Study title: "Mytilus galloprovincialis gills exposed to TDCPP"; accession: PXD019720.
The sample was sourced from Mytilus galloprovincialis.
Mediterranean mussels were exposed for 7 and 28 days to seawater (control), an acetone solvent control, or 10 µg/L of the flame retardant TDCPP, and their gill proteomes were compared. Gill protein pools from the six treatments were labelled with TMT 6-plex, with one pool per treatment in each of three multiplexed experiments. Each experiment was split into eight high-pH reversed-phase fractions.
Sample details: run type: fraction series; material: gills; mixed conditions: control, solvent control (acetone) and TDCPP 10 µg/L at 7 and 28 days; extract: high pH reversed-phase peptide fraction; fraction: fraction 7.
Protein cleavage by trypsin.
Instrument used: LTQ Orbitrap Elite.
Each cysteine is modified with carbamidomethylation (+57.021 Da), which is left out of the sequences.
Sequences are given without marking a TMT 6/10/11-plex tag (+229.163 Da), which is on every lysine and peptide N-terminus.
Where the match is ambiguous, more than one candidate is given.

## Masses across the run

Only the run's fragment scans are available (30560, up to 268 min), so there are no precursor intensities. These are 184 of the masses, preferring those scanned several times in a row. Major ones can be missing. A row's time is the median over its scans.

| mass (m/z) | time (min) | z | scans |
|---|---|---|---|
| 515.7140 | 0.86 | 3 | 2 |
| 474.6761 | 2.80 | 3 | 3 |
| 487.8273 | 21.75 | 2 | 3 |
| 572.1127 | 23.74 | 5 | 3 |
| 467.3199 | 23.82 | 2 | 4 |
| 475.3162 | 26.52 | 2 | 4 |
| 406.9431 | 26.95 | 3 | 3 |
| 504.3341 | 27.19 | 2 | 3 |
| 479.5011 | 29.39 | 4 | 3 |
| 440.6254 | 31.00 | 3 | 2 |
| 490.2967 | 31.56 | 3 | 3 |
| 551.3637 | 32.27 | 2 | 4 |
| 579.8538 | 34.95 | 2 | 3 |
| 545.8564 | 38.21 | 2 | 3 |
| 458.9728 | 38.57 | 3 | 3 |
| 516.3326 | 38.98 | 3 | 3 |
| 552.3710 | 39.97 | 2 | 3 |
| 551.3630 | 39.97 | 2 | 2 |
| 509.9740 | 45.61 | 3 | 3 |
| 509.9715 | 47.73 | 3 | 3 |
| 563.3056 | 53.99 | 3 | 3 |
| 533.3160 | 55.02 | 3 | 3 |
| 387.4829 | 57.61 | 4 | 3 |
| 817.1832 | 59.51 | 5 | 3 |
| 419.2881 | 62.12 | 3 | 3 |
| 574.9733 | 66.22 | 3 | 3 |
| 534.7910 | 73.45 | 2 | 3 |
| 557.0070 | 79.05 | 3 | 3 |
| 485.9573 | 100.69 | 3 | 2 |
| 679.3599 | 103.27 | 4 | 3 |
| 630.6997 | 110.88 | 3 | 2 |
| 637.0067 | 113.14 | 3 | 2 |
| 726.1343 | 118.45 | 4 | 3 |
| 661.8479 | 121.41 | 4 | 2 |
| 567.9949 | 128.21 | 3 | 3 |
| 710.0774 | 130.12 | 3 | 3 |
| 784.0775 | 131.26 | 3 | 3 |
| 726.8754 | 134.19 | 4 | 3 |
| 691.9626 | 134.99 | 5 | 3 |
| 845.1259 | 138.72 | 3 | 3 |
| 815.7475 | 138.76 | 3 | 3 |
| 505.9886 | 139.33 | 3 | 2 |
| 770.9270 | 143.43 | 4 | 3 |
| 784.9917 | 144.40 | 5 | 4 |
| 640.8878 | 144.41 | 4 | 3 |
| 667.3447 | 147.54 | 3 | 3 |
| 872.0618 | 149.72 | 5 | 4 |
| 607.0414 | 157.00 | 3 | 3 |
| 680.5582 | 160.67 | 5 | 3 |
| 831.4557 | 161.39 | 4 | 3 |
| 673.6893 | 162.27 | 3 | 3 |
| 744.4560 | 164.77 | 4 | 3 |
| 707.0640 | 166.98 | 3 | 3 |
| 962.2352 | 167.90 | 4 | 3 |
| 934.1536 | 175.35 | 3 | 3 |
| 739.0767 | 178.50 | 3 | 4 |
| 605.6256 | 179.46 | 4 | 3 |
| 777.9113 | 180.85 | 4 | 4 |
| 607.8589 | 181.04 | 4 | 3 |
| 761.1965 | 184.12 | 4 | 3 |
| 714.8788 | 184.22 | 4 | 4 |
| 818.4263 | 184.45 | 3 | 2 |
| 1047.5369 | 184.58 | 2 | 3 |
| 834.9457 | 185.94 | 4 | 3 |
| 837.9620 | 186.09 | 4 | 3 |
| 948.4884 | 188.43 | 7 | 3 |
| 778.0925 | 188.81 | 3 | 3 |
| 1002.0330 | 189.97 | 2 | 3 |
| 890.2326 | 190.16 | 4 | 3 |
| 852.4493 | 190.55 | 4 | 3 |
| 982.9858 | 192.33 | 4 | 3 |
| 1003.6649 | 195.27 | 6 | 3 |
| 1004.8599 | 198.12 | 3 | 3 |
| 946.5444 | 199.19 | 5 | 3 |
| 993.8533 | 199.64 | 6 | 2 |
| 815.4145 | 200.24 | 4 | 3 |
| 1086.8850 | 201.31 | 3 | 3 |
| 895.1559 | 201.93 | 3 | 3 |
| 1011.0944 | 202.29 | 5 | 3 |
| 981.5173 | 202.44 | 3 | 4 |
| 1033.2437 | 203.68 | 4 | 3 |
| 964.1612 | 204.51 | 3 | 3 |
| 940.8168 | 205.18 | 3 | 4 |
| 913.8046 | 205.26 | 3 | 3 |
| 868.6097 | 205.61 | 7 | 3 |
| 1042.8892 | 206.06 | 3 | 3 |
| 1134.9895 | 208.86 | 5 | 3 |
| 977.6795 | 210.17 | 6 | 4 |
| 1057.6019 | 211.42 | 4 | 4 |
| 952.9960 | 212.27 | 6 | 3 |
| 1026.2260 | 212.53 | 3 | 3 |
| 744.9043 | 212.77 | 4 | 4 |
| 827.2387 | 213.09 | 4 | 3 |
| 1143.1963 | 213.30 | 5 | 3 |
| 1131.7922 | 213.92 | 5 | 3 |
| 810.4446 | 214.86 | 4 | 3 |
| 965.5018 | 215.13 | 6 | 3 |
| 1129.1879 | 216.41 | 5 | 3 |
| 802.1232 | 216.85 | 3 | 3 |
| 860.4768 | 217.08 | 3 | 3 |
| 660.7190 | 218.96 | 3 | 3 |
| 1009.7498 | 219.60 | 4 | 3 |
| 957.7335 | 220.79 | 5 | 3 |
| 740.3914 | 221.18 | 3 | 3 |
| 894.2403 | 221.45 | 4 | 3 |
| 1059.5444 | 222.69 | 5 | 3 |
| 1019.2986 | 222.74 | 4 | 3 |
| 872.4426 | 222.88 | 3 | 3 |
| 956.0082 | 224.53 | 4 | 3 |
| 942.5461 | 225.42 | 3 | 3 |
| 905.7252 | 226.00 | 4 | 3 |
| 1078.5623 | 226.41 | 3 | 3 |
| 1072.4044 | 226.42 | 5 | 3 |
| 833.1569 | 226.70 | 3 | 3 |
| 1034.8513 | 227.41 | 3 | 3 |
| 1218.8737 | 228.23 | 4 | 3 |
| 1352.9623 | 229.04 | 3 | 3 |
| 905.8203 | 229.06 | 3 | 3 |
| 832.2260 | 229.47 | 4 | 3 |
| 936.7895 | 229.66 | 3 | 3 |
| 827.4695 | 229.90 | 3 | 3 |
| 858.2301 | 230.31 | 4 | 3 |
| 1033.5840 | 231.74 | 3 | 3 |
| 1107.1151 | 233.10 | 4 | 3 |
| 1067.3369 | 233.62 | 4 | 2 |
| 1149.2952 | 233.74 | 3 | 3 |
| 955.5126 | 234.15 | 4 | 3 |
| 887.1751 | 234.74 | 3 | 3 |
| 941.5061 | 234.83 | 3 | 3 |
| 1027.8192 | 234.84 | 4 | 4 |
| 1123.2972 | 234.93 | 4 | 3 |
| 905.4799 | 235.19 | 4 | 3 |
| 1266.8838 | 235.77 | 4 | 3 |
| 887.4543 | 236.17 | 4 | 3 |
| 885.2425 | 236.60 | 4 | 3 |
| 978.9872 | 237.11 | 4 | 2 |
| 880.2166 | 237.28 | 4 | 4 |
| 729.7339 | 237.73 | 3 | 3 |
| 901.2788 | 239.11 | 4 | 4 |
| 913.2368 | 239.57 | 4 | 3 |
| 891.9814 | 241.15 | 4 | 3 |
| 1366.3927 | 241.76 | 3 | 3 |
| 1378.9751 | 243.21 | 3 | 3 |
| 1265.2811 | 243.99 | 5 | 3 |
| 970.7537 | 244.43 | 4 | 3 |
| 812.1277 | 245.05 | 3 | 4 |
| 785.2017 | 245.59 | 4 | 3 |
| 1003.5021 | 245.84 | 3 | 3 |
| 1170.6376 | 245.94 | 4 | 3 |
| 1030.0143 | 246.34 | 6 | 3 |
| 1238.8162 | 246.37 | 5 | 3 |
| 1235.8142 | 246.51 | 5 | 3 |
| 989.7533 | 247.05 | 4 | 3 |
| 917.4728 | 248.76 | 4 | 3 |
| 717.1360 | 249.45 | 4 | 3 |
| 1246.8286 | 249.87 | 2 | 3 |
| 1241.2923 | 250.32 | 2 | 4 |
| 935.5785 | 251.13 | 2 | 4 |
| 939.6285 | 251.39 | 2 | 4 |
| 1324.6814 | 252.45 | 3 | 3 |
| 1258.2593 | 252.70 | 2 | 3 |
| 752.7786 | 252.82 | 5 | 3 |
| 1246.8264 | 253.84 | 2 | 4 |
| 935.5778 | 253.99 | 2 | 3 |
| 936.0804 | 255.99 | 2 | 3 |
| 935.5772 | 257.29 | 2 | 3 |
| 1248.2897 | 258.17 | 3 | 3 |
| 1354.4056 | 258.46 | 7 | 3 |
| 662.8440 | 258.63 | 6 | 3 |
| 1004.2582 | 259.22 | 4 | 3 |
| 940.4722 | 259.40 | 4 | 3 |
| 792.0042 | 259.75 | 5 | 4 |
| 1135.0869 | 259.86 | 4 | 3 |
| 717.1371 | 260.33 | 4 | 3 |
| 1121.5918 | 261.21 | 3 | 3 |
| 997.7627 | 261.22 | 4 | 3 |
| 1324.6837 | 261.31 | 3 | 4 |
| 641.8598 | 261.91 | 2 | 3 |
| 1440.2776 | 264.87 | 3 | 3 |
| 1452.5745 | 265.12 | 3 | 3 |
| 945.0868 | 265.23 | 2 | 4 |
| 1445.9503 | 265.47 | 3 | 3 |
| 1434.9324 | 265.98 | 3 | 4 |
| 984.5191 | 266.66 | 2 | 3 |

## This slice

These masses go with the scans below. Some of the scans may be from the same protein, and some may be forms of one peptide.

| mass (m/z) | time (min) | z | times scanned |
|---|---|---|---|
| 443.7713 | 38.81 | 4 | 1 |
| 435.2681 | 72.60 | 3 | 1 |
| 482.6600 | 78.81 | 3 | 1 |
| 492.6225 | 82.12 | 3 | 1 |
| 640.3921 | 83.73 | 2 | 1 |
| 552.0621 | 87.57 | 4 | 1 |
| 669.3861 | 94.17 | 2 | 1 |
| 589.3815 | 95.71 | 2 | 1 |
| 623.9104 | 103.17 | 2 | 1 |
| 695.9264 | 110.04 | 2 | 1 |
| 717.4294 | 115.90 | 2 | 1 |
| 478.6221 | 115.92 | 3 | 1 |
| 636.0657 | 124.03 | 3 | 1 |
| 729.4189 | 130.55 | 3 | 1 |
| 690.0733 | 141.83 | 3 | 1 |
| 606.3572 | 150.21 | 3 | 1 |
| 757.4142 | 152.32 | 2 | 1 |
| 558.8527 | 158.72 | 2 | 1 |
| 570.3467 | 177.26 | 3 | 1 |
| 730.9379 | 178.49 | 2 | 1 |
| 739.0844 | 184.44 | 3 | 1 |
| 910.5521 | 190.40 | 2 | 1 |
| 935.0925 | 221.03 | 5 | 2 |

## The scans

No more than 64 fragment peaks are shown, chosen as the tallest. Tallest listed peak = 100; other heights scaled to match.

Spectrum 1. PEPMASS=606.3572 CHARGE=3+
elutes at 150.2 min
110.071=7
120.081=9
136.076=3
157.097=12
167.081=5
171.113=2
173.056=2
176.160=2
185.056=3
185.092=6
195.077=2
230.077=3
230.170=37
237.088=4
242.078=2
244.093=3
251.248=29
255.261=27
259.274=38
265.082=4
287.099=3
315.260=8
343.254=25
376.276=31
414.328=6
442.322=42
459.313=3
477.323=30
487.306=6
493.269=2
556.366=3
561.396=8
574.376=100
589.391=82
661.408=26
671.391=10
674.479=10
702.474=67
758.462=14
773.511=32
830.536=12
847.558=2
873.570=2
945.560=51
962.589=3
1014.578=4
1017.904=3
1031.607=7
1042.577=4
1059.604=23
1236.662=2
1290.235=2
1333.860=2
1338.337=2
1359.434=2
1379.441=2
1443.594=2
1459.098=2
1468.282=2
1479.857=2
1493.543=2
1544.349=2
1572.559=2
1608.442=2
Candidate peptides:
1) LVFLAGDNPSPTK (0.99)
Source protein: protein-glutamine gamma-glutamyltransferase (MGAL_10B019005, A0A8B6HHP6)
Interpreted peaks: 376.276 (y1 +K); 477.323 (y2 +T); 574.376 (y3 +P); 661.408 (y4 +S); 758.462 (y5 +P); 343.254 (b1 +L); 442.322 (b2 +V); 589.391 (b3 +F); 702.474 (b4 +L); 773.511 (b5 +A); 830.536 (b6 +G); 945.560 (b7 +D); 1059.604 (b8 +N); 459.313 (y2-H2O); 556.366 (y3-H2O); 1042.577 (b8-NH3); 315.260 (a1); 414.328 (a2); 561.396 (a3); 674.479 (a4); 1031.607 (a8); 157.097 (int(PS-CO)); 167.081 (int(PS-H2O)); 173.056 (int(GD)); 185.092 (int(PS)); 230.077 (int(DN)); 244.093 (int(AGD)); 287.099 (int(GDN)); 120.081 (imm F); 230.170 (intact tag)

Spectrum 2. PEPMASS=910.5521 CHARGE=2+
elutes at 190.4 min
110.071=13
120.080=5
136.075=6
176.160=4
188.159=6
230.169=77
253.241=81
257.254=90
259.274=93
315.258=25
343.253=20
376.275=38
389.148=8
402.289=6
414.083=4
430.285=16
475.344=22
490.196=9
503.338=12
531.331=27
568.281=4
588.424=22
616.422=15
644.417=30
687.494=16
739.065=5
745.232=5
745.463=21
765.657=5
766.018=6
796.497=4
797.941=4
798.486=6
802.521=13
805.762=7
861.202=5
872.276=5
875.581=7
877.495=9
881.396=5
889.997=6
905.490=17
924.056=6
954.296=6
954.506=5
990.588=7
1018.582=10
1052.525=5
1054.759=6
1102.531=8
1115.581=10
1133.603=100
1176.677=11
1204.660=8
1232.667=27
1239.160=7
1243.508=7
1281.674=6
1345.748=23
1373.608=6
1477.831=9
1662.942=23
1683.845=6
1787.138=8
Candidate peptides:
1) LSTLTCLDVLVK (0.99)
Source protein: Cullin-associated NEDD8-dissociated protein 1 (MGAL_10B048999, A0A8B6GZC3)
Interpreted peaks: 376.275 (y1 +K); 475.344 (y2 +V); 588.424 (y3 +L); 687.494 (y4 +V); 802.521 (y5 +D); 1176.677 (y8 +TCL); 343.253 (b1 +L); 430.285 (b2 +S); 531.331 (b3 +T); 644.417 (b4 +L); 745.463 (b5 +T); 905.490 (b6 +C); 1018.582 (b7 +L); 1133.603 (b8 +D); 1232.667 (b9 +V); 1345.748 (b10 +L); 315.258 (a1); 402.289 (a2); 503.338 (a3); 616.422 (a4); 877.495 (a6); 990.588 (a7); 389.148 (int(CLD)); 490.196 (int(TCLD)); 230.169 (intact tag)

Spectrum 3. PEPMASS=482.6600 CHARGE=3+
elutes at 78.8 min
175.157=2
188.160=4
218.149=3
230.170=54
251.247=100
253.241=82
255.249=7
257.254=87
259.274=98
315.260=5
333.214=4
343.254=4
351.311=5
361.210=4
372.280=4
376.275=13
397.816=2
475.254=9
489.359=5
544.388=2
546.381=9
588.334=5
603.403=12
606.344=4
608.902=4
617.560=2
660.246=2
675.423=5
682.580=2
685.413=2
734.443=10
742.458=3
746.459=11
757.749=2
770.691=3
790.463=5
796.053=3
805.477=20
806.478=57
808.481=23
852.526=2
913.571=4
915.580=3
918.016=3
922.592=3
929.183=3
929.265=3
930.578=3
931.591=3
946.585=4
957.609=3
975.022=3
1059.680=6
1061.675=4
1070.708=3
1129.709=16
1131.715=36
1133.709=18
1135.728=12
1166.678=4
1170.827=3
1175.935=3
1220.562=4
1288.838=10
Candidate peptides:
1) LKAEGIK (0.90)
Source protein: Alpha-aminoadipic semialdehyde synthase (MGAL_10B066586, A0A8B6BGG4)
Interpreted peaks: 376.275 (y1 +K); 489.359 (y2 +I); 546.381 (y3 +G); 675.423 (y4 +E); 746.459 (y5 +A); 343.254 (b1 +L); 957.609 (b5); 315.260 (a1); 230.170 (intact tag)

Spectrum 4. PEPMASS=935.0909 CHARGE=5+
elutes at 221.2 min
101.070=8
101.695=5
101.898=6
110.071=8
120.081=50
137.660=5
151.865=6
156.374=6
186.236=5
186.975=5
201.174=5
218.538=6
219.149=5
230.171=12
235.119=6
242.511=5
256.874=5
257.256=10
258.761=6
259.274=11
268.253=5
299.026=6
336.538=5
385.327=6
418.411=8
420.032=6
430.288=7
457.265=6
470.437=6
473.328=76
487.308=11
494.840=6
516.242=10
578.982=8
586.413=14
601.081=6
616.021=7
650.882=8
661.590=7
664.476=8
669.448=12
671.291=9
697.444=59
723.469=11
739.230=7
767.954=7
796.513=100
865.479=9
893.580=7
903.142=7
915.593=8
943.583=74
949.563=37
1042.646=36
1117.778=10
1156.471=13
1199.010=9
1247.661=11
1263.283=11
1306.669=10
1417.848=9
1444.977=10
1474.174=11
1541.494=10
Candidate peptides:
1) SLGPLVFVFTGSGNVSQGAQQVFQEFPHEYIEPEHLPK (0.90)
Source protein: Alpha-aminoadipic semialdehyde synthase (MGAL_10B066586, A0A8B6BGG4)
Interpreted peaks: 473.328 (y2 +PK); 586.413 (y3 +L); 723.469 (y4 +H); 949.563 (y6 +PE); 430.288 (b2 +SL); 487.308 (b3 +G); 697.444 (b5 +PL); 796.513 (b6 +V); 943.583 (b7 +F); 1042.646 (b8 +V); 669.448 (a5); 235.119 (int(PH)); 101.070 (imm Q); 110.071 (imm H); 120.081 (imm F); 230.171 (intact tag)

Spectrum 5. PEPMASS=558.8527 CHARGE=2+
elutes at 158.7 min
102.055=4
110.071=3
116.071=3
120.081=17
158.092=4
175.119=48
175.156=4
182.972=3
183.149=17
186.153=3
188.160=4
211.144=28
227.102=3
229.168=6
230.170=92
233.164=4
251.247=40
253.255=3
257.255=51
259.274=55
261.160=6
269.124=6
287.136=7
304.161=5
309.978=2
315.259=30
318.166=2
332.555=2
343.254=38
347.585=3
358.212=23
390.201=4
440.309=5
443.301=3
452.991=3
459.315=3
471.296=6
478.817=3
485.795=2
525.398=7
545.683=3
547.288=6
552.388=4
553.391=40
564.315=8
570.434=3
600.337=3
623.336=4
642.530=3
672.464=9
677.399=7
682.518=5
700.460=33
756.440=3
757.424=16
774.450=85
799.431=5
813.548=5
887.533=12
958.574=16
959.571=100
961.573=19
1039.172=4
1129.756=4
Candidate peptides:
1) LPIFLER (0.98)
Source protein: Cullin-associated NEDD8-dissociated protein 1 (MGAL_10B048999, A0A8B6GZC3)
Interpreted peaks: 175.119 (y1 +R); 304.161 (y2 +E); 564.315 (y4 +FL); 677.399 (y5 +I); 774.450 (y6 +P); 343.254 (b1 +L); 440.309 (b2 +P); 553.391 (b3 +I); 700.460 (b4 +F); 813.548 (b5 +L); 158.092 (y1-NH3); 287.136 (y2-NH3); 547.288 (y4-NH3); 756.440 (y6-H2O); 757.424 (y6-NH3); 315.259 (a1); 525.398 (a3); 672.464 (a4); 358.212 (int(PIF)); 390.201 (int(FLE)); 471.296 (int(PIFL)); 600.337 (int(PIFLE)); 102.055 (imm E); 120.081 (imm F); 230.170 (intact tag)

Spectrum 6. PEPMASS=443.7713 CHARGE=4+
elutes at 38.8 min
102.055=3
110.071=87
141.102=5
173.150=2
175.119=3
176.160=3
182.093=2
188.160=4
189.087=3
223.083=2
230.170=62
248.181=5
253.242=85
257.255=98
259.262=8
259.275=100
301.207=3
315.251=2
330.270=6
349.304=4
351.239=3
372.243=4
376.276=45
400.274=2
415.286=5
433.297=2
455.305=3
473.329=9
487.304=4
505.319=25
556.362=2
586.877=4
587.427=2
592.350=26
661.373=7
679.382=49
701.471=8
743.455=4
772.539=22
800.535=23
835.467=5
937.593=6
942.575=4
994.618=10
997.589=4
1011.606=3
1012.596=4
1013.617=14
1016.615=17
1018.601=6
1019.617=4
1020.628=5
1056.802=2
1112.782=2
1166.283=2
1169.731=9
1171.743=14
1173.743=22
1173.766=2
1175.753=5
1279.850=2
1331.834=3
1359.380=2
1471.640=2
Candidate peptides:
1) KNVHGVSSEK (0.99)
Source protein: Sperm-associated antigen 8 (MGAL_10B089814, A0A8B6HUQ2)
Interpreted peaks: 376.276 (y1 +K); 505.319 (y2 +E); 592.350 (y3 +S); 679.382 (y4 +S); 835.467 (y6 +GV); 587.427 (b1 +K); 701.471 (b2 +N); 351.239 (b2++); 800.535 (b3 +V); 937.593 (b4 +H); 994.618 (b5 +G); 487.304 (y2-H2O); 661.373 (y4-H2O); 772.539 (a3); 102.055 (imm E); 110.071 (imm H); 230.170 (intact tag)

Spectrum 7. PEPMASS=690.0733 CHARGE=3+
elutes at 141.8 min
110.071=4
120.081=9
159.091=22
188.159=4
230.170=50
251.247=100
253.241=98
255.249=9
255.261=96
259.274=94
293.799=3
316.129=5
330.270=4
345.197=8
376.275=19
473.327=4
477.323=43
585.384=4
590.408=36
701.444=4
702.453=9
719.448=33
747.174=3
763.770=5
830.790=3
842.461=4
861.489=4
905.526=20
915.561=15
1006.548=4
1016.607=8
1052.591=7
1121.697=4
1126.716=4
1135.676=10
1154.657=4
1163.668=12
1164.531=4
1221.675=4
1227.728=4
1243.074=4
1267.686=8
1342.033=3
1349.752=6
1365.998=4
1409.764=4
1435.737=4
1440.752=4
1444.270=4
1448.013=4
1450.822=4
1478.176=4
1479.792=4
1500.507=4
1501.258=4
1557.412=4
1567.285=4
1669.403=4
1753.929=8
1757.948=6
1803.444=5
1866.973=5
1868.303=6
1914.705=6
Candidate peptides:
1) DKVNTFWEITK (0.99)
Source protein: Dynein regulatory complex subunit 4 (MGAL_10B047056, A0A8B6FMQ5)
Interpreted peaks: 376.275 (y1 +K); 477.323 (y2 +T); 590.408 (y3 +I); 719.448 (y4 +E); 905.526 (y5 +W); 1052.591 (y6 +F); 1267.686 (y8 +NT); 345.197 (b1 +D); 702.453 (b2 +K); 915.561 (b4 +VN); 1016.607 (b5 +T); 1163.668 (b6 +F); 1349.752 (b7 +W); 701.444 (y4-H2O); 120.081 (imm F); 159.091 (imm W); 230.170 (intact tag)

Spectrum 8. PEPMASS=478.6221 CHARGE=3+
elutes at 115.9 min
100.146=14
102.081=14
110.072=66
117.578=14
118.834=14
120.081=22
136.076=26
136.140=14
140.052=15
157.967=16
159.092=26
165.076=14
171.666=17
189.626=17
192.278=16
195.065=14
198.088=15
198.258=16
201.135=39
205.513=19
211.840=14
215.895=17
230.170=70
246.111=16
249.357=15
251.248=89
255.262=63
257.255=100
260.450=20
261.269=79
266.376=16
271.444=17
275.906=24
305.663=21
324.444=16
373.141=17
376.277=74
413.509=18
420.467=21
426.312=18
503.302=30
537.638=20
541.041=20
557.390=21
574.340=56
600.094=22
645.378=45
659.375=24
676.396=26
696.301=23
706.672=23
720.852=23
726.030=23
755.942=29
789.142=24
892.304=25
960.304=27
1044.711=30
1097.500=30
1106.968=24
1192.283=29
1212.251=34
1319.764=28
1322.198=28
Candidate peptides:
1) ATTAALNWK (0.95)
Source protein: Sulfotransferase domain-containing protein (MGAL_10B039378, A0A8B6GB56)
Interpreted peaks: 376.277 (y1 +K); 676.396 (y3 +NW); 503.302 (b3 +ATT); 574.340 (b4 +A); 645.378 (b5 +A); 659.375 (y3-NH3); 159.092 (imm W); 230.170 (intact tag)

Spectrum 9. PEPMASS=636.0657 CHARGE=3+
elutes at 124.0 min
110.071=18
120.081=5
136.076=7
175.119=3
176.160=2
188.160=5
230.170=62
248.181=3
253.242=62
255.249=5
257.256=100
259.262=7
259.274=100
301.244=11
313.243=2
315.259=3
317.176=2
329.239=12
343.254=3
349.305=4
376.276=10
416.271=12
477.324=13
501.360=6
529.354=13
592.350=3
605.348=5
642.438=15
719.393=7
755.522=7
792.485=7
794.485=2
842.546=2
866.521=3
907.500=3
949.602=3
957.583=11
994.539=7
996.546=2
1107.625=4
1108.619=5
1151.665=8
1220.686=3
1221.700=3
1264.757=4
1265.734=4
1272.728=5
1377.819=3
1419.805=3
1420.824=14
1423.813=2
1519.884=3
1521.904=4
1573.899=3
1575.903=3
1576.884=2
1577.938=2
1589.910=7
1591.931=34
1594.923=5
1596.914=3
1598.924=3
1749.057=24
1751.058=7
Candidate peptides:
1) VSLILSDKDTK (0.99)
Source protein: protein-glutamine gamma-glutamyltransferase (MGAL_10B019005, A0A8B6HHP6)
Interpreted peaks: 376.276 (y1 +K); 477.324 (y2 +T); 592.350 (y3 +D); 949.602 (y4 +K); 1151.665 (y6 +SD); 1264.757 (y7 +L); 1377.819 (y8 +I); 1577.938 (y10 +SL); 329.239 (b1 +V); 416.271 (b2 +S); 529.354 (b3 +L); 642.438 (b4 +I); 755.522 (b5 +L); 842.546 (b6 +S); 957.583 (b7 +D); 301.244 (a1); 501.360 (a3); 230.170 (intact tag)

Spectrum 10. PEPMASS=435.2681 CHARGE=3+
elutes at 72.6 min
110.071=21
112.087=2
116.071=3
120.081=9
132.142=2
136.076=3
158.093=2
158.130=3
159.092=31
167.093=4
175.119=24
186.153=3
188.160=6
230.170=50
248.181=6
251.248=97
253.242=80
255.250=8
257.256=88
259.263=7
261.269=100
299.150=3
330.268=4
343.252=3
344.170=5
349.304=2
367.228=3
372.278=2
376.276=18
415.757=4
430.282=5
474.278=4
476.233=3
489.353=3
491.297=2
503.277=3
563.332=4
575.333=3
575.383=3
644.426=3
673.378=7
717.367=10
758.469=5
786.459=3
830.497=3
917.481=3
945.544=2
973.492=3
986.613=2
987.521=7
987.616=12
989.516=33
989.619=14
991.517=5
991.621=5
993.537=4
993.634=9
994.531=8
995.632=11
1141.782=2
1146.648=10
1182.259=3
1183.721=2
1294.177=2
Candidate peptides:
1) KGGELWR (0.80)
Source protein: FACT complex subunit SSRP1 (MGAL_10B054993, A0A8B6F551), if the peptide is right
Interpreted peaks: 175.119 (y1 +R); 474.278 (y3 +LW); 717.367 (y6 +GGE); 830.497 (b4); 415.757 (b4++); 158.093 (y1-NH3); 344.170 (y2-NH3); 112.087 (imm R-NH3); 159.092 (imm W); 230.170 (intact tag)

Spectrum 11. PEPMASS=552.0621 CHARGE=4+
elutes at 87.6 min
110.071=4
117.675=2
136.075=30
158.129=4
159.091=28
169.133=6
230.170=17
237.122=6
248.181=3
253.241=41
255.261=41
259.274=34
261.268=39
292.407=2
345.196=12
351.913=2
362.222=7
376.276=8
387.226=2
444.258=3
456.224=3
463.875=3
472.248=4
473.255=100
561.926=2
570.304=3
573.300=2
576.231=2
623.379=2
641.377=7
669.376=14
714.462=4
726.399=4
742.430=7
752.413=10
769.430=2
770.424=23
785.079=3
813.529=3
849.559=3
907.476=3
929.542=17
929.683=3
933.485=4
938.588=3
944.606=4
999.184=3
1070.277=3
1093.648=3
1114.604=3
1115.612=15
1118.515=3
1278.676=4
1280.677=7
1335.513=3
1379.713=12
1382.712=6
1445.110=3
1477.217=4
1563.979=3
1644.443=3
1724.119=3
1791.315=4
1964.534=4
Candidate peptides:
1) DQPVTYWSEHKK (0.99)
Source protein: Sperm-associated antigen 8 (MGAL_10B089814, A0A8B6HUQ2)
Interpreted peaks: 376.276 (y1 +K); 345.196 (b1 +D); 473.255 (b2 +Q); 570.304 (b3 +P); 669.376 (b4 +V); 770.424 (b5 +T); 933.485 (b6 +Y); 456.224 (b2-NH3); 752.413 (b5-H2O); 641.377 (a4); 742.430 (a5); 110.071 (imm H); 136.075 (imm Y); 159.091 (imm W); 230.170 (intact tag)

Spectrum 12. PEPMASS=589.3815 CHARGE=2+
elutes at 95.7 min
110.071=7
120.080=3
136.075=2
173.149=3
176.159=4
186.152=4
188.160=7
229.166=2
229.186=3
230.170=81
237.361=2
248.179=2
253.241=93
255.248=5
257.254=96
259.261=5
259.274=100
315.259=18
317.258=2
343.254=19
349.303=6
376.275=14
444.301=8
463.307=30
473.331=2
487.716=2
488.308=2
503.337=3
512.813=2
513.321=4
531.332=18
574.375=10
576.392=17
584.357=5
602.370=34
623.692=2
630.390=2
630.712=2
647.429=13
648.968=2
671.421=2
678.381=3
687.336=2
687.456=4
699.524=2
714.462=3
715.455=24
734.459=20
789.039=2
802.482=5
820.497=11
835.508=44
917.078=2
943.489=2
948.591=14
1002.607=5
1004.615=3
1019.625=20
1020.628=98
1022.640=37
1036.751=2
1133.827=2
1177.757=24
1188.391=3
Candidate peptides:
1) LTSAISK (0.99)
Source protein: Cullin-associated NEDD8-dissociated protein 1 (MGAL_10B048999, A0A8B6GZC3)
Interpreted peaks: 376.275 (y1 +K); 463.307 (y2 +S); 576.392 (y3 +I); 647.429 (y4 +A); 734.459 (y5 +S); 835.508 (y6 +T); 343.254 (b1 +L); 444.301 (b2 +T); 531.332 (b3 +S); 602.370 (b4 +A); 715.455 (b5 +I); 802.482 (b6 +S); 513.321 (b3-H2O); 584.357 (b4-H2O); 315.259 (a1); 503.337 (a3); 574.375 (a4); 687.456 (a5); 1177.757 (p); 230.170 (intact tag)

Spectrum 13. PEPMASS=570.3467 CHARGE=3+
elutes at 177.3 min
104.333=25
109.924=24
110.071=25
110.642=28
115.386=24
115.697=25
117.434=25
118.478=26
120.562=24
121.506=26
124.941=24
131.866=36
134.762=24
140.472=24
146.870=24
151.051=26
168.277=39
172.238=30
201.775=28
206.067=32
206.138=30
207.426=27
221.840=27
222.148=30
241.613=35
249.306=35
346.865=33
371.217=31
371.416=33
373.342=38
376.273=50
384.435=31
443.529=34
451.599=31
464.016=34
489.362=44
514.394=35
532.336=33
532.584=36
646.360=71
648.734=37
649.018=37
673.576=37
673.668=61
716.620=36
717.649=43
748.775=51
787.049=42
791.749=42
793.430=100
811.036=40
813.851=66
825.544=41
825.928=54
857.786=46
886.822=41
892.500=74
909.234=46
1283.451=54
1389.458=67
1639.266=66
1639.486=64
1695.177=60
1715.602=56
Candidate peptides:
1) EISSFVTNIIK (0.90)
Source protein: Cullin-associated NEDD8-dissociated protein 1 (MGAL_10B048999, A0A8B6GZC3)
Interpreted peaks: 376.273 (y1 +K); 489.362 (y2 +I); 532.336 (y7++); 646.360 (b4); 793.430 (b5 +F); 892.500 (b6 +V)

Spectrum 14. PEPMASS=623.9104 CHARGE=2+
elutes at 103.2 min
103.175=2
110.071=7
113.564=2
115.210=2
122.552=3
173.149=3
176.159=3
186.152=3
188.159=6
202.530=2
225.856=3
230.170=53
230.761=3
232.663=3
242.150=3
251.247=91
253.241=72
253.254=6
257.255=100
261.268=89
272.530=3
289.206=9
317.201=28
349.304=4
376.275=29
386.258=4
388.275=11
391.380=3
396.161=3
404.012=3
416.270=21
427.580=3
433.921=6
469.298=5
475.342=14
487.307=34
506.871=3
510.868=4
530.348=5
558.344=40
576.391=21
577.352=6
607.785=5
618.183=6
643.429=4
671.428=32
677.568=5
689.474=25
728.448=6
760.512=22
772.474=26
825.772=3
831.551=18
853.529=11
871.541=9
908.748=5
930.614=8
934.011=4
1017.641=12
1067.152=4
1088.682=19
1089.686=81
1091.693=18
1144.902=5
Candidate peptides:
1) SVAALTVK (0.99)
Source protein: Cullin-associated NEDD8-dissociated protein 1 (MGAL_10B048999, A0A8B6GZC3)
Interpreted peaks: 376.275 (y1 +K); 475.342 (y2 +V); 576.391 (y3 +T); 689.474 (y4 +L); 760.512 (y5 +A); 831.551 (y6 +A); 930.614 (y7 +V); 317.201 (b1 +S); 416.270 (b2 +V); 487.307 (b3 +A); 558.344 (b4 +A); 671.428 (b5 +L); 772.474 (b6 +T); 871.541 (b7 +V); 469.298 (b3-H2O); 853.529 (b7-H2O); 289.206 (a1); 388.275 (a2); 530.348 (a4); 643.429 (a5); 242.150 (int(VAA)); 230.170 (intact tag)

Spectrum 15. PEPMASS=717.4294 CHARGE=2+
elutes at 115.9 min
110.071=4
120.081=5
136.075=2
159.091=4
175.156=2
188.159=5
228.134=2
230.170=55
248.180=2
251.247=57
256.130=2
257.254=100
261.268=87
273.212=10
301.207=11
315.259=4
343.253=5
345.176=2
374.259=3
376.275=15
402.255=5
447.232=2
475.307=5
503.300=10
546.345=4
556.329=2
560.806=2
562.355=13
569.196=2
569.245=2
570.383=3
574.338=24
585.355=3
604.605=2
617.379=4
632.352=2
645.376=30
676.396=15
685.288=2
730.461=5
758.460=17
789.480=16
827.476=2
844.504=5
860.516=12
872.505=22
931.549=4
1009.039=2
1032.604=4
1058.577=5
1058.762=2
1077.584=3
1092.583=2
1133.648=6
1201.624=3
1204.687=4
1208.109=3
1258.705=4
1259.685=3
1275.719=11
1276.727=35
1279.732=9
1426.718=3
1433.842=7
The same neutral mass as scan 8, in a different charge state and at about the same time. The peaks in common include scan 8's b3, b4, b5, y1 and y3.
Candidate peptides:
1) ATTAALNWK (0.99)
Source protein: Sulfotransferase domain-containing protein (MGAL_10B039378, A0A8B6GB56)
Interpreted peaks: 376.275 (y1 +K); 562.355 (y2 +W); 676.396 (y3 +N); 789.480 (y4 +L); 860.516 (y5 +A); 931.549 (y6 +A); 1032.604 (y7 +T); 1133.648 (y8 +T); 301.207 (b1 +A); 402.255 (b2 +T); 503.300 (b3 +T); 574.338 (b4 +A); 645.376 (b5 +A); 758.460 (b6 +L); 872.505 (b7 +N); 1058.577 (b8 +W); 556.329 (b4-H2O); 273.212 (a1); 374.259 (a2); 475.307 (a3); 546.345 (a4); 617.379 (a5); 730.461 (a6); 844.504 (a7); 1433.842 (p); 345.176 (int(TTAA)); 159.091 (imm W); 230.170 (intact tag)

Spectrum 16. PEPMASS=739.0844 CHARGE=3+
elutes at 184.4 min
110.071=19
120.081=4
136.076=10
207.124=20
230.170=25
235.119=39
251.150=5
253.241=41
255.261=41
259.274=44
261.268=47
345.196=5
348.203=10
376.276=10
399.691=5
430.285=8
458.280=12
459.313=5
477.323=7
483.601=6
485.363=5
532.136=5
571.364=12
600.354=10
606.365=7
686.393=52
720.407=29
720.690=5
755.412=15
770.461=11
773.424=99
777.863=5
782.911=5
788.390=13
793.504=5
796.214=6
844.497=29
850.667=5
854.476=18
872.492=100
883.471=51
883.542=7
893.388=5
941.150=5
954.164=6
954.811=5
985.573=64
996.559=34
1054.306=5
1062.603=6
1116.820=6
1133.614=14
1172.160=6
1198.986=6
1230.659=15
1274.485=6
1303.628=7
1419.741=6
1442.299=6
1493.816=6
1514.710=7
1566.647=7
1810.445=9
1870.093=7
Candidate peptides:
1) DLLDSVLPHLYNETK (0.99)
Source protein: Cullin-associated NEDD8-dissociated protein 1 (MGAL_10B048999, A0A8B6GZC3)
Interpreted peaks: 376.276 (y1 +K); 477.323 (y2 +T); 606.365 (y3 +E); 720.407 (y4 +N); 883.471 (y5 +Y); 996.559 (y6 +L); 1133.614 (y7 +H); 1230.659 (y8 +P); 345.196 (b1 +D); 458.280 (b2 +L); 571.364 (b3 +L); 686.393 (b4 +D); 773.424 (b5 +S); 872.492 (b6 +V); 985.573 (b7 +L); 459.313 (y2-H2O); 755.412 (b5-H2O); 854.476 (b6-H2O); 430.285 (a2); 844.497 (a6); 207.124 (int(PH-CO)); 235.119 (int(PH)); 251.150 (int(HL)); 348.203 (int(LPH)); 110.071 (imm H); 136.076 (imm Y); 230.170 (intact tag)

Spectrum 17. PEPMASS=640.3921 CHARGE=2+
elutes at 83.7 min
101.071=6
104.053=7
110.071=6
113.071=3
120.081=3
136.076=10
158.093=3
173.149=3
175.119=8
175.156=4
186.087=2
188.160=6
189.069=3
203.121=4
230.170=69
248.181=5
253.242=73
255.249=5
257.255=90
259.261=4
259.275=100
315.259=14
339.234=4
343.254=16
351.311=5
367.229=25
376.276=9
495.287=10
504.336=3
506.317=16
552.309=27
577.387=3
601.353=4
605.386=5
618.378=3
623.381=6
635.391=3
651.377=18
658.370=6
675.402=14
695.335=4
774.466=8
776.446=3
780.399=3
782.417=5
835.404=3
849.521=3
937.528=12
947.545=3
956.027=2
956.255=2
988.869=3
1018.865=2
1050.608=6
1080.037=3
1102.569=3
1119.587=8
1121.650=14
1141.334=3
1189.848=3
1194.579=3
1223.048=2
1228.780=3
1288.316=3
Candidate peptides:
1) IYVGNQK (0.99)
Source protein: protein-glutamine gamma-glutamyltransferase (MGAL_10B019005, A0A8B6HHP6)
Interpreted peaks: 376.276 (y1 +K); 504.336 (y2 +Q); 618.378 (y3 +N); 675.402 (y4 +G); 774.466 (y5 +V); 937.528 (y6 +Y); 343.254 (b1 +I); 506.317 (b2 +Y); 605.386 (b3 +V); 776.446 (b5 +GN); 601.353 (y3-NH3); 658.370 (y4-NH3); 315.259 (a1); 577.387 (a3); 101.071 (imm Q); 136.076 (imm Y); 230.170 (intact tag)
Probable co-eluting peptide: HQGVMVGMGQKDSYVGDEAQSKR (5+), giving 175.119 (y1); 495.287 (b2); 552.309 (b3); 651.377 (b4); 782.417 (b5); 947.545 (y6)

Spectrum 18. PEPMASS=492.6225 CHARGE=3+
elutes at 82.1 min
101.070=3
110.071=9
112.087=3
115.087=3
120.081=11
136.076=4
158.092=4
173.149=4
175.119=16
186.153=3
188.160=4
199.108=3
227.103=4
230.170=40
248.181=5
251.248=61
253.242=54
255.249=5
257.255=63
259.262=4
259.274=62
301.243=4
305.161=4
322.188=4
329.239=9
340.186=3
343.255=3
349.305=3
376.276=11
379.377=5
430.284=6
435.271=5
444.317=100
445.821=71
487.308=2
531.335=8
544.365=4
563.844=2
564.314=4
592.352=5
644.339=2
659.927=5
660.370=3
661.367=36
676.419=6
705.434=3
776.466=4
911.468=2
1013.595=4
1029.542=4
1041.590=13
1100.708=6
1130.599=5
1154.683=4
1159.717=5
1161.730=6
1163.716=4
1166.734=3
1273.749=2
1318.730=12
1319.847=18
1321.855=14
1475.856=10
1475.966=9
Candidate peptides:
1) VTTQRPELFR (0.99)
Source protein: Selenoprotein N (MGAL_10B081934, A0A8B6GKX8)
Interpreted peaks: 175.119 (y1 +R); 322.188 (y2 +F); 435.271 (y3 +L); 564.314 (y4 +E); 661.367 (y5 +P); 329.239 (b1 +V); 430.284 (b2 +T); 531.335 (b3 +T); 1041.590 (b7); 1154.683 (b8 +L); 158.092 (y1-NH3); 305.161 (y2-NH3); 644.339 (y5-NH3); 1029.542 (y8-NH3); 1130.599 (y9-NH3); 301.243 (a1); 1013.595 (a7); 1475.856 (p); 101.070 (imm Q); 112.087 (imm R-NH3); 120.081 (imm F); 230.170 (intact tag)

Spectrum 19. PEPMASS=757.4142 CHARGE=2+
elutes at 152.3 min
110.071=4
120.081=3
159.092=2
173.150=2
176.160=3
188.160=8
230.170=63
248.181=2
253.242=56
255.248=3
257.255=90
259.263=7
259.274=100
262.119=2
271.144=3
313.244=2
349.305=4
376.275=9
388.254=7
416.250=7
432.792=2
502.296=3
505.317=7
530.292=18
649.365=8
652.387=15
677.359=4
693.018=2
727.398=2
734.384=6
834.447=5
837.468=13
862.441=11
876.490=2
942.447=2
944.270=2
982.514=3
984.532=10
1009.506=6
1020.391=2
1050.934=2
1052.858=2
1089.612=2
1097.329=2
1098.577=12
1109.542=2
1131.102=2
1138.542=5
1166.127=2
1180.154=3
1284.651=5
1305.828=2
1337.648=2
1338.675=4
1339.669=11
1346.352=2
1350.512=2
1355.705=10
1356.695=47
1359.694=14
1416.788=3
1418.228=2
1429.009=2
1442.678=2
Candidate peptides:
1) WNFGQFEK (0.99)
Source protein: protein-glutamine gamma-glutamyltransferase (MGAL_10B019005, A0A8B6HHP6)
Interpreted peaks: 376.275 (y1 +K); 505.317 (y2 +E); 652.387 (y3 +F); 837.468 (y5 +GQ); 984.532 (y6 +F); 1098.577 (y7 +N); 416.250 (b1 +W); 530.292 (b2 +N); 677.359 (b3 +F); 734.384 (b4 +G); 862.441 (b5 +Q); 1009.506 (b6 +F); 1138.542 (b7 +E); 388.254 (a1); 502.296 (a2); 649.365 (a3); 834.447 (a5); 120.081 (imm F); 159.092 (imm W); 230.170 (intact tag)

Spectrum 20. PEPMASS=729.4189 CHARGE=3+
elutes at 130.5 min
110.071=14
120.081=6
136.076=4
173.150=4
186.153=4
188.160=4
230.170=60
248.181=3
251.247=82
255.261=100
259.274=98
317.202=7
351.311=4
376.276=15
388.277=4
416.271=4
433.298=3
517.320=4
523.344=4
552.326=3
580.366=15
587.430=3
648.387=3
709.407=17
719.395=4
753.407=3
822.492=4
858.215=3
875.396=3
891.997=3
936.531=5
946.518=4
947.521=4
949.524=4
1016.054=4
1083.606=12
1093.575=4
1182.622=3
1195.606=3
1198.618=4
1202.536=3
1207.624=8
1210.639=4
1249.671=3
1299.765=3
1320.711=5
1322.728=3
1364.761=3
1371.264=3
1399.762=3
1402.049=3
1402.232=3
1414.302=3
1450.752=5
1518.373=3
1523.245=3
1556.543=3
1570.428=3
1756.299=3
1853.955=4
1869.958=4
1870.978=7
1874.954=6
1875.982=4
Candidate peptides:
1) SVTNKDFNIEGFK (0.99)
Source protein: Sperm-associated antigen 8 (MGAL_10B089814, A0A8B6HUQ2)
Interpreted peaks: 376.276 (y1 +K); 523.344 (y2 +F); 580.366 (y3 +G); 709.407 (y4 +E); 822.492 (y5 +I); 936.531 (y6 +N); 1083.606 (y7 +F); 317.202 (b1 +S); 416.271 (b2 +V); 517.320 (b3 +T); 552.326 (b6++ +NKD); 1364.761 (b8 +FN); 388.277 (a2); 120.081 (imm F); 230.170 (intact tag)

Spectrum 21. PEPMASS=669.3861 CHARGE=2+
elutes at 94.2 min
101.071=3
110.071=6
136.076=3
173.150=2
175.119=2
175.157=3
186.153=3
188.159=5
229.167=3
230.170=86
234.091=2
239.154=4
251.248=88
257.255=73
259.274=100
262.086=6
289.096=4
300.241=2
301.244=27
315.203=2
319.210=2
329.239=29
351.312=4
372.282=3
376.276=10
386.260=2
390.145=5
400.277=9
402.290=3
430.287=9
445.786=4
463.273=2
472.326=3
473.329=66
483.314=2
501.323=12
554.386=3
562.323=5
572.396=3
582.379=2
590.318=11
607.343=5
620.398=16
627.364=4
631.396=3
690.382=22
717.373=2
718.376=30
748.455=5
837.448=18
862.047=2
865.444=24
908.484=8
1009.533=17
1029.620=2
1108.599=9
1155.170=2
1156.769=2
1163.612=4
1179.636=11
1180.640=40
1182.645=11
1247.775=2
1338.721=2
Candidate peptides:
1) VTCQFPK (0.99)
Source protein: Fibrillin 1 (MGAL_10B019865, A0A8B6FAX5)
Interpreted peaks: 376.276 (y1 +K); 473.329 (y2 +P); 620.398 (y3 +F); 748.455 (y4 +Q); 908.484 (y5 +C); 1009.533 (y6 +T); 329.239 (b1 +V); 430.287 (b2 +T); 590.318 (b3 +C); 718.376 (b4 +Q); 865.444 (b5 +F); 301.244 (a1); 402.290 (a2); 562.323 (a3); 690.382 (a4); 837.448 (a5); 390.145 (int(TCQ)); 101.071 (imm Q); 230.170 (intact tag)

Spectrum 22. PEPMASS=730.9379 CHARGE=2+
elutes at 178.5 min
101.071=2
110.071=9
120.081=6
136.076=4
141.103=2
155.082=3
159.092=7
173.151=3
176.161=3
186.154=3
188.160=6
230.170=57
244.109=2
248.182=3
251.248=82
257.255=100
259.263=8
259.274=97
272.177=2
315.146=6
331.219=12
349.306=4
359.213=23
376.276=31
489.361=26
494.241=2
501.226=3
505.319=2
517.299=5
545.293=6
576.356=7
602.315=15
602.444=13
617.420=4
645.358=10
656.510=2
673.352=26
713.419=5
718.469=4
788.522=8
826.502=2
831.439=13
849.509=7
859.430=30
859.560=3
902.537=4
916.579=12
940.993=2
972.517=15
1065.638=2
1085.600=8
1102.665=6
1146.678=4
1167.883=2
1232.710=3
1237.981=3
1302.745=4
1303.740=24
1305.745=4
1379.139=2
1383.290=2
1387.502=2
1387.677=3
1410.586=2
Candidate peptides:
1) EWGAWILK (0.99)
Source protein: protein-glutamine gamma-glutamyltransferase (MGAL_10B019005, A0A8B6HHP6)
Interpreted peaks: 376.276 (y1 +K); 489.361 (y2 +L); 602.444 (y3 +I); 788.522 (y4 +W); 859.560 (y5 +A); 916.579 (y6 +G); 1102.665 (y7 +W); 359.213 (b1 +E); 545.293 (b2 +W); 602.315 (b3 +G); 673.352 (b4 +A); 859.430 (b5 +W); 972.517 (b6 +I); 1085.600 (b7 +L); 331.219 (a1); 517.299 (a2); 645.358 (a4); 831.439 (a5); 315.146 (int(WGA)); 501.226 (int(WGAW)); 159.092 (imm W); 230.170 (intact tag)
Probable co-eluting peptide: KADEINKLEQTIMTQLK (4+), giving 617.420 (y3); 718.469 (y4); 849.509 (y5); 902.537 (b4)

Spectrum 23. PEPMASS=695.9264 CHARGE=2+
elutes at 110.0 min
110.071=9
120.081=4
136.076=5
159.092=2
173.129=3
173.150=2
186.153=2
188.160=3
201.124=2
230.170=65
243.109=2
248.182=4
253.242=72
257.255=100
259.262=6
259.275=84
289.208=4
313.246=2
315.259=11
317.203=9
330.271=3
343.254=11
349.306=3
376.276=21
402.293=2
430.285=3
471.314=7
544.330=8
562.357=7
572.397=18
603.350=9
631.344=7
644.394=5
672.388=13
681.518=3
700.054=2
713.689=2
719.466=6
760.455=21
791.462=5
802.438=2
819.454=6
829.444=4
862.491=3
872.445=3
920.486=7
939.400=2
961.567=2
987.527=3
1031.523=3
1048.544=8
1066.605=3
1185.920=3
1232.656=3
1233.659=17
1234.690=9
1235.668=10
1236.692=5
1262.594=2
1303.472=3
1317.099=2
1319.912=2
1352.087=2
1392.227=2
Candidate peptides:
1) SINQFPVK (0.99)
Source protein: MOSC domain-containing protein (MGAL_10B092044, A0A8B6H1H6)
Interpreted peaks: 376.276 (y1 +K); 572.397 (y3 +PV); 719.466 (y4 +F); 961.567 (y6 +NQ); 317.203 (b1 +S); 430.285 (b2 +I); 544.330 (b3 +N); 672.388 (b4 +Q); 819.454 (b5 +F); 289.208 (a1); 402.293 (a2); 644.394 (a4); 791.462 (a5); 120.081 (imm F); 230.170 (intact tag)

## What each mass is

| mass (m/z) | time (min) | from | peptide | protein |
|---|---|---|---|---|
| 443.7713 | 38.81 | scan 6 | KNVHGVSSEK | Sperm-associated antigen 8 (A0A8B6HUQ2) |
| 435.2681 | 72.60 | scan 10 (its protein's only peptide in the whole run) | KGGELWR (uncertain) | FACT complex subunit SSRP1 (A0A8B6F551), if the peptide is right (rests on one peptide) |
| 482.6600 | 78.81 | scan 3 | LKAEGIK | Alpha-aminoadipic semialdehyde synthase (A0A8B6BGG4) |
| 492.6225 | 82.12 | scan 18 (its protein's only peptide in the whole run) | VTTQRPELFR | Selenoprotein N (A0A8B6GKX8) (rests on one peptide) |
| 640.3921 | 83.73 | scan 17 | IYVGNQK | protein-glutamine gamma-glutamyltransferase (A0A8B6HHP6) |
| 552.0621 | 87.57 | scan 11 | DQPVTYWSEHKK | Sperm-associated antigen 8 (A0A8B6HUQ2) |
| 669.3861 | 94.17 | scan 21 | VTCQFPK | Fibrillin 1 (A0A8B6FAX5) |
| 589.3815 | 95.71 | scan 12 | LTSAISK | Cullin-associated NEDD8-dissociated protein 1 (A0A8B6GZC3) |
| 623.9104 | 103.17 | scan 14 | SVAALTVK | Cullin-associated NEDD8-dissociated protein 1 (A0A8B6GZC3) |
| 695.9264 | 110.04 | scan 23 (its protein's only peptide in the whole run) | SINQFPVK | MOSC domain-containing protein (A0A8B6H1H6) (rests on one peptide) |
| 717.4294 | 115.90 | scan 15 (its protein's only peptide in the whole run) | ATTAALNWK | Sulfotransferase domain-containing protein (A0A8B6GB56) (rests on one peptide) |
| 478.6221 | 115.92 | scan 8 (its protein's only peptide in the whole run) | ATTAALNWK | Sulfotransferase domain-containing protein (A0A8B6GB56) (rests on one peptide) |
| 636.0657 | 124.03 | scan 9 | VSLILSDKDTK | protein-glutamine gamma-glutamyltransferase (A0A8B6HHP6) |
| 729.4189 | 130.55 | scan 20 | SVTNKDFNIEGFK | Sperm-associated antigen 8 (A0A8B6HUQ2) |
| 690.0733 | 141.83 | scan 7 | DKVNTFWEITK | Dynein regulatory complex subunit 4 (A0A8B6FMQ5) |
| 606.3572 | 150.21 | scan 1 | LVFLAGDNPSPTK | protein-glutamine gamma-glutamyltransferase (A0A8B6HHP6) |
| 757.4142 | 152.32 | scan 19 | WNFGQFEK | protein-glutamine gamma-glutamyltransferase (A0A8B6HHP6) |
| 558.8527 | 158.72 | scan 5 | LPIFLER | Cullin-associated NEDD8-dissociated protein 1 (A0A8B6GZC3) |
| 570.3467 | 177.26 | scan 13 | EISSFVTNIIK | Cullin-associated NEDD8-dissociated protein 1 (A0A8B6GZC3) |
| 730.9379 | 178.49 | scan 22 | EWGAWILK | protein-glutamine gamma-glutamyltransferase (A0A8B6HHP6) |
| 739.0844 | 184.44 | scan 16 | DLLDSVLPHLYNETK | Cullin-associated NEDD8-dissociated protein 1 (A0A8B6GZC3) |
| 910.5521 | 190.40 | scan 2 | LSTLTCLDVLVK | Cullin-associated NEDD8-dissociated protein 1 (A0A8B6GZC3) |
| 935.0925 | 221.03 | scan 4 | SLGPLVFVFTGSGNVSQGAQQVFQEFPHEYIEPEHLPK | Alpha-aminoadipic semialdehyde synthase (A0A8B6BGG4) |

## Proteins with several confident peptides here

- Scans 1, 9, 17, 19 and 22: 5 peptides of protein-glutamine gamma-glutamyltransferase (MGAL_10B019005, A0A8B6HHP6). These scans cover residues 129-141, 145-155, 157-164, 242-248 and 255-262 of its 768 residues.
- Scans 2, 5, 12, 13, 14 and 16: 6 peptides of Cullin-associated NEDD8-dissociated protein 1 (MGAL_10B048999, A0A8B6GZC3). These scans cover residues 90-96, 241-251, 571-577, 627-638, 768-775 and 1014-1028 of its 1203 residues.
- Scans 3 and 4: 2 peptides of Alpha-aminoadipic semialdehyde synthase (MGAL_10B066586, A0A8B6BGG4). These scans cover residues 221-258 and 929-935 of its 943 residues.
- Scans 6, 11 and 20: 3 peptides of Sperm-associated antigen 8 (MGAL_10B089814, A0A8B6HUQ2). These scans cover residues 123-135 and 150-170 of its 204 residues.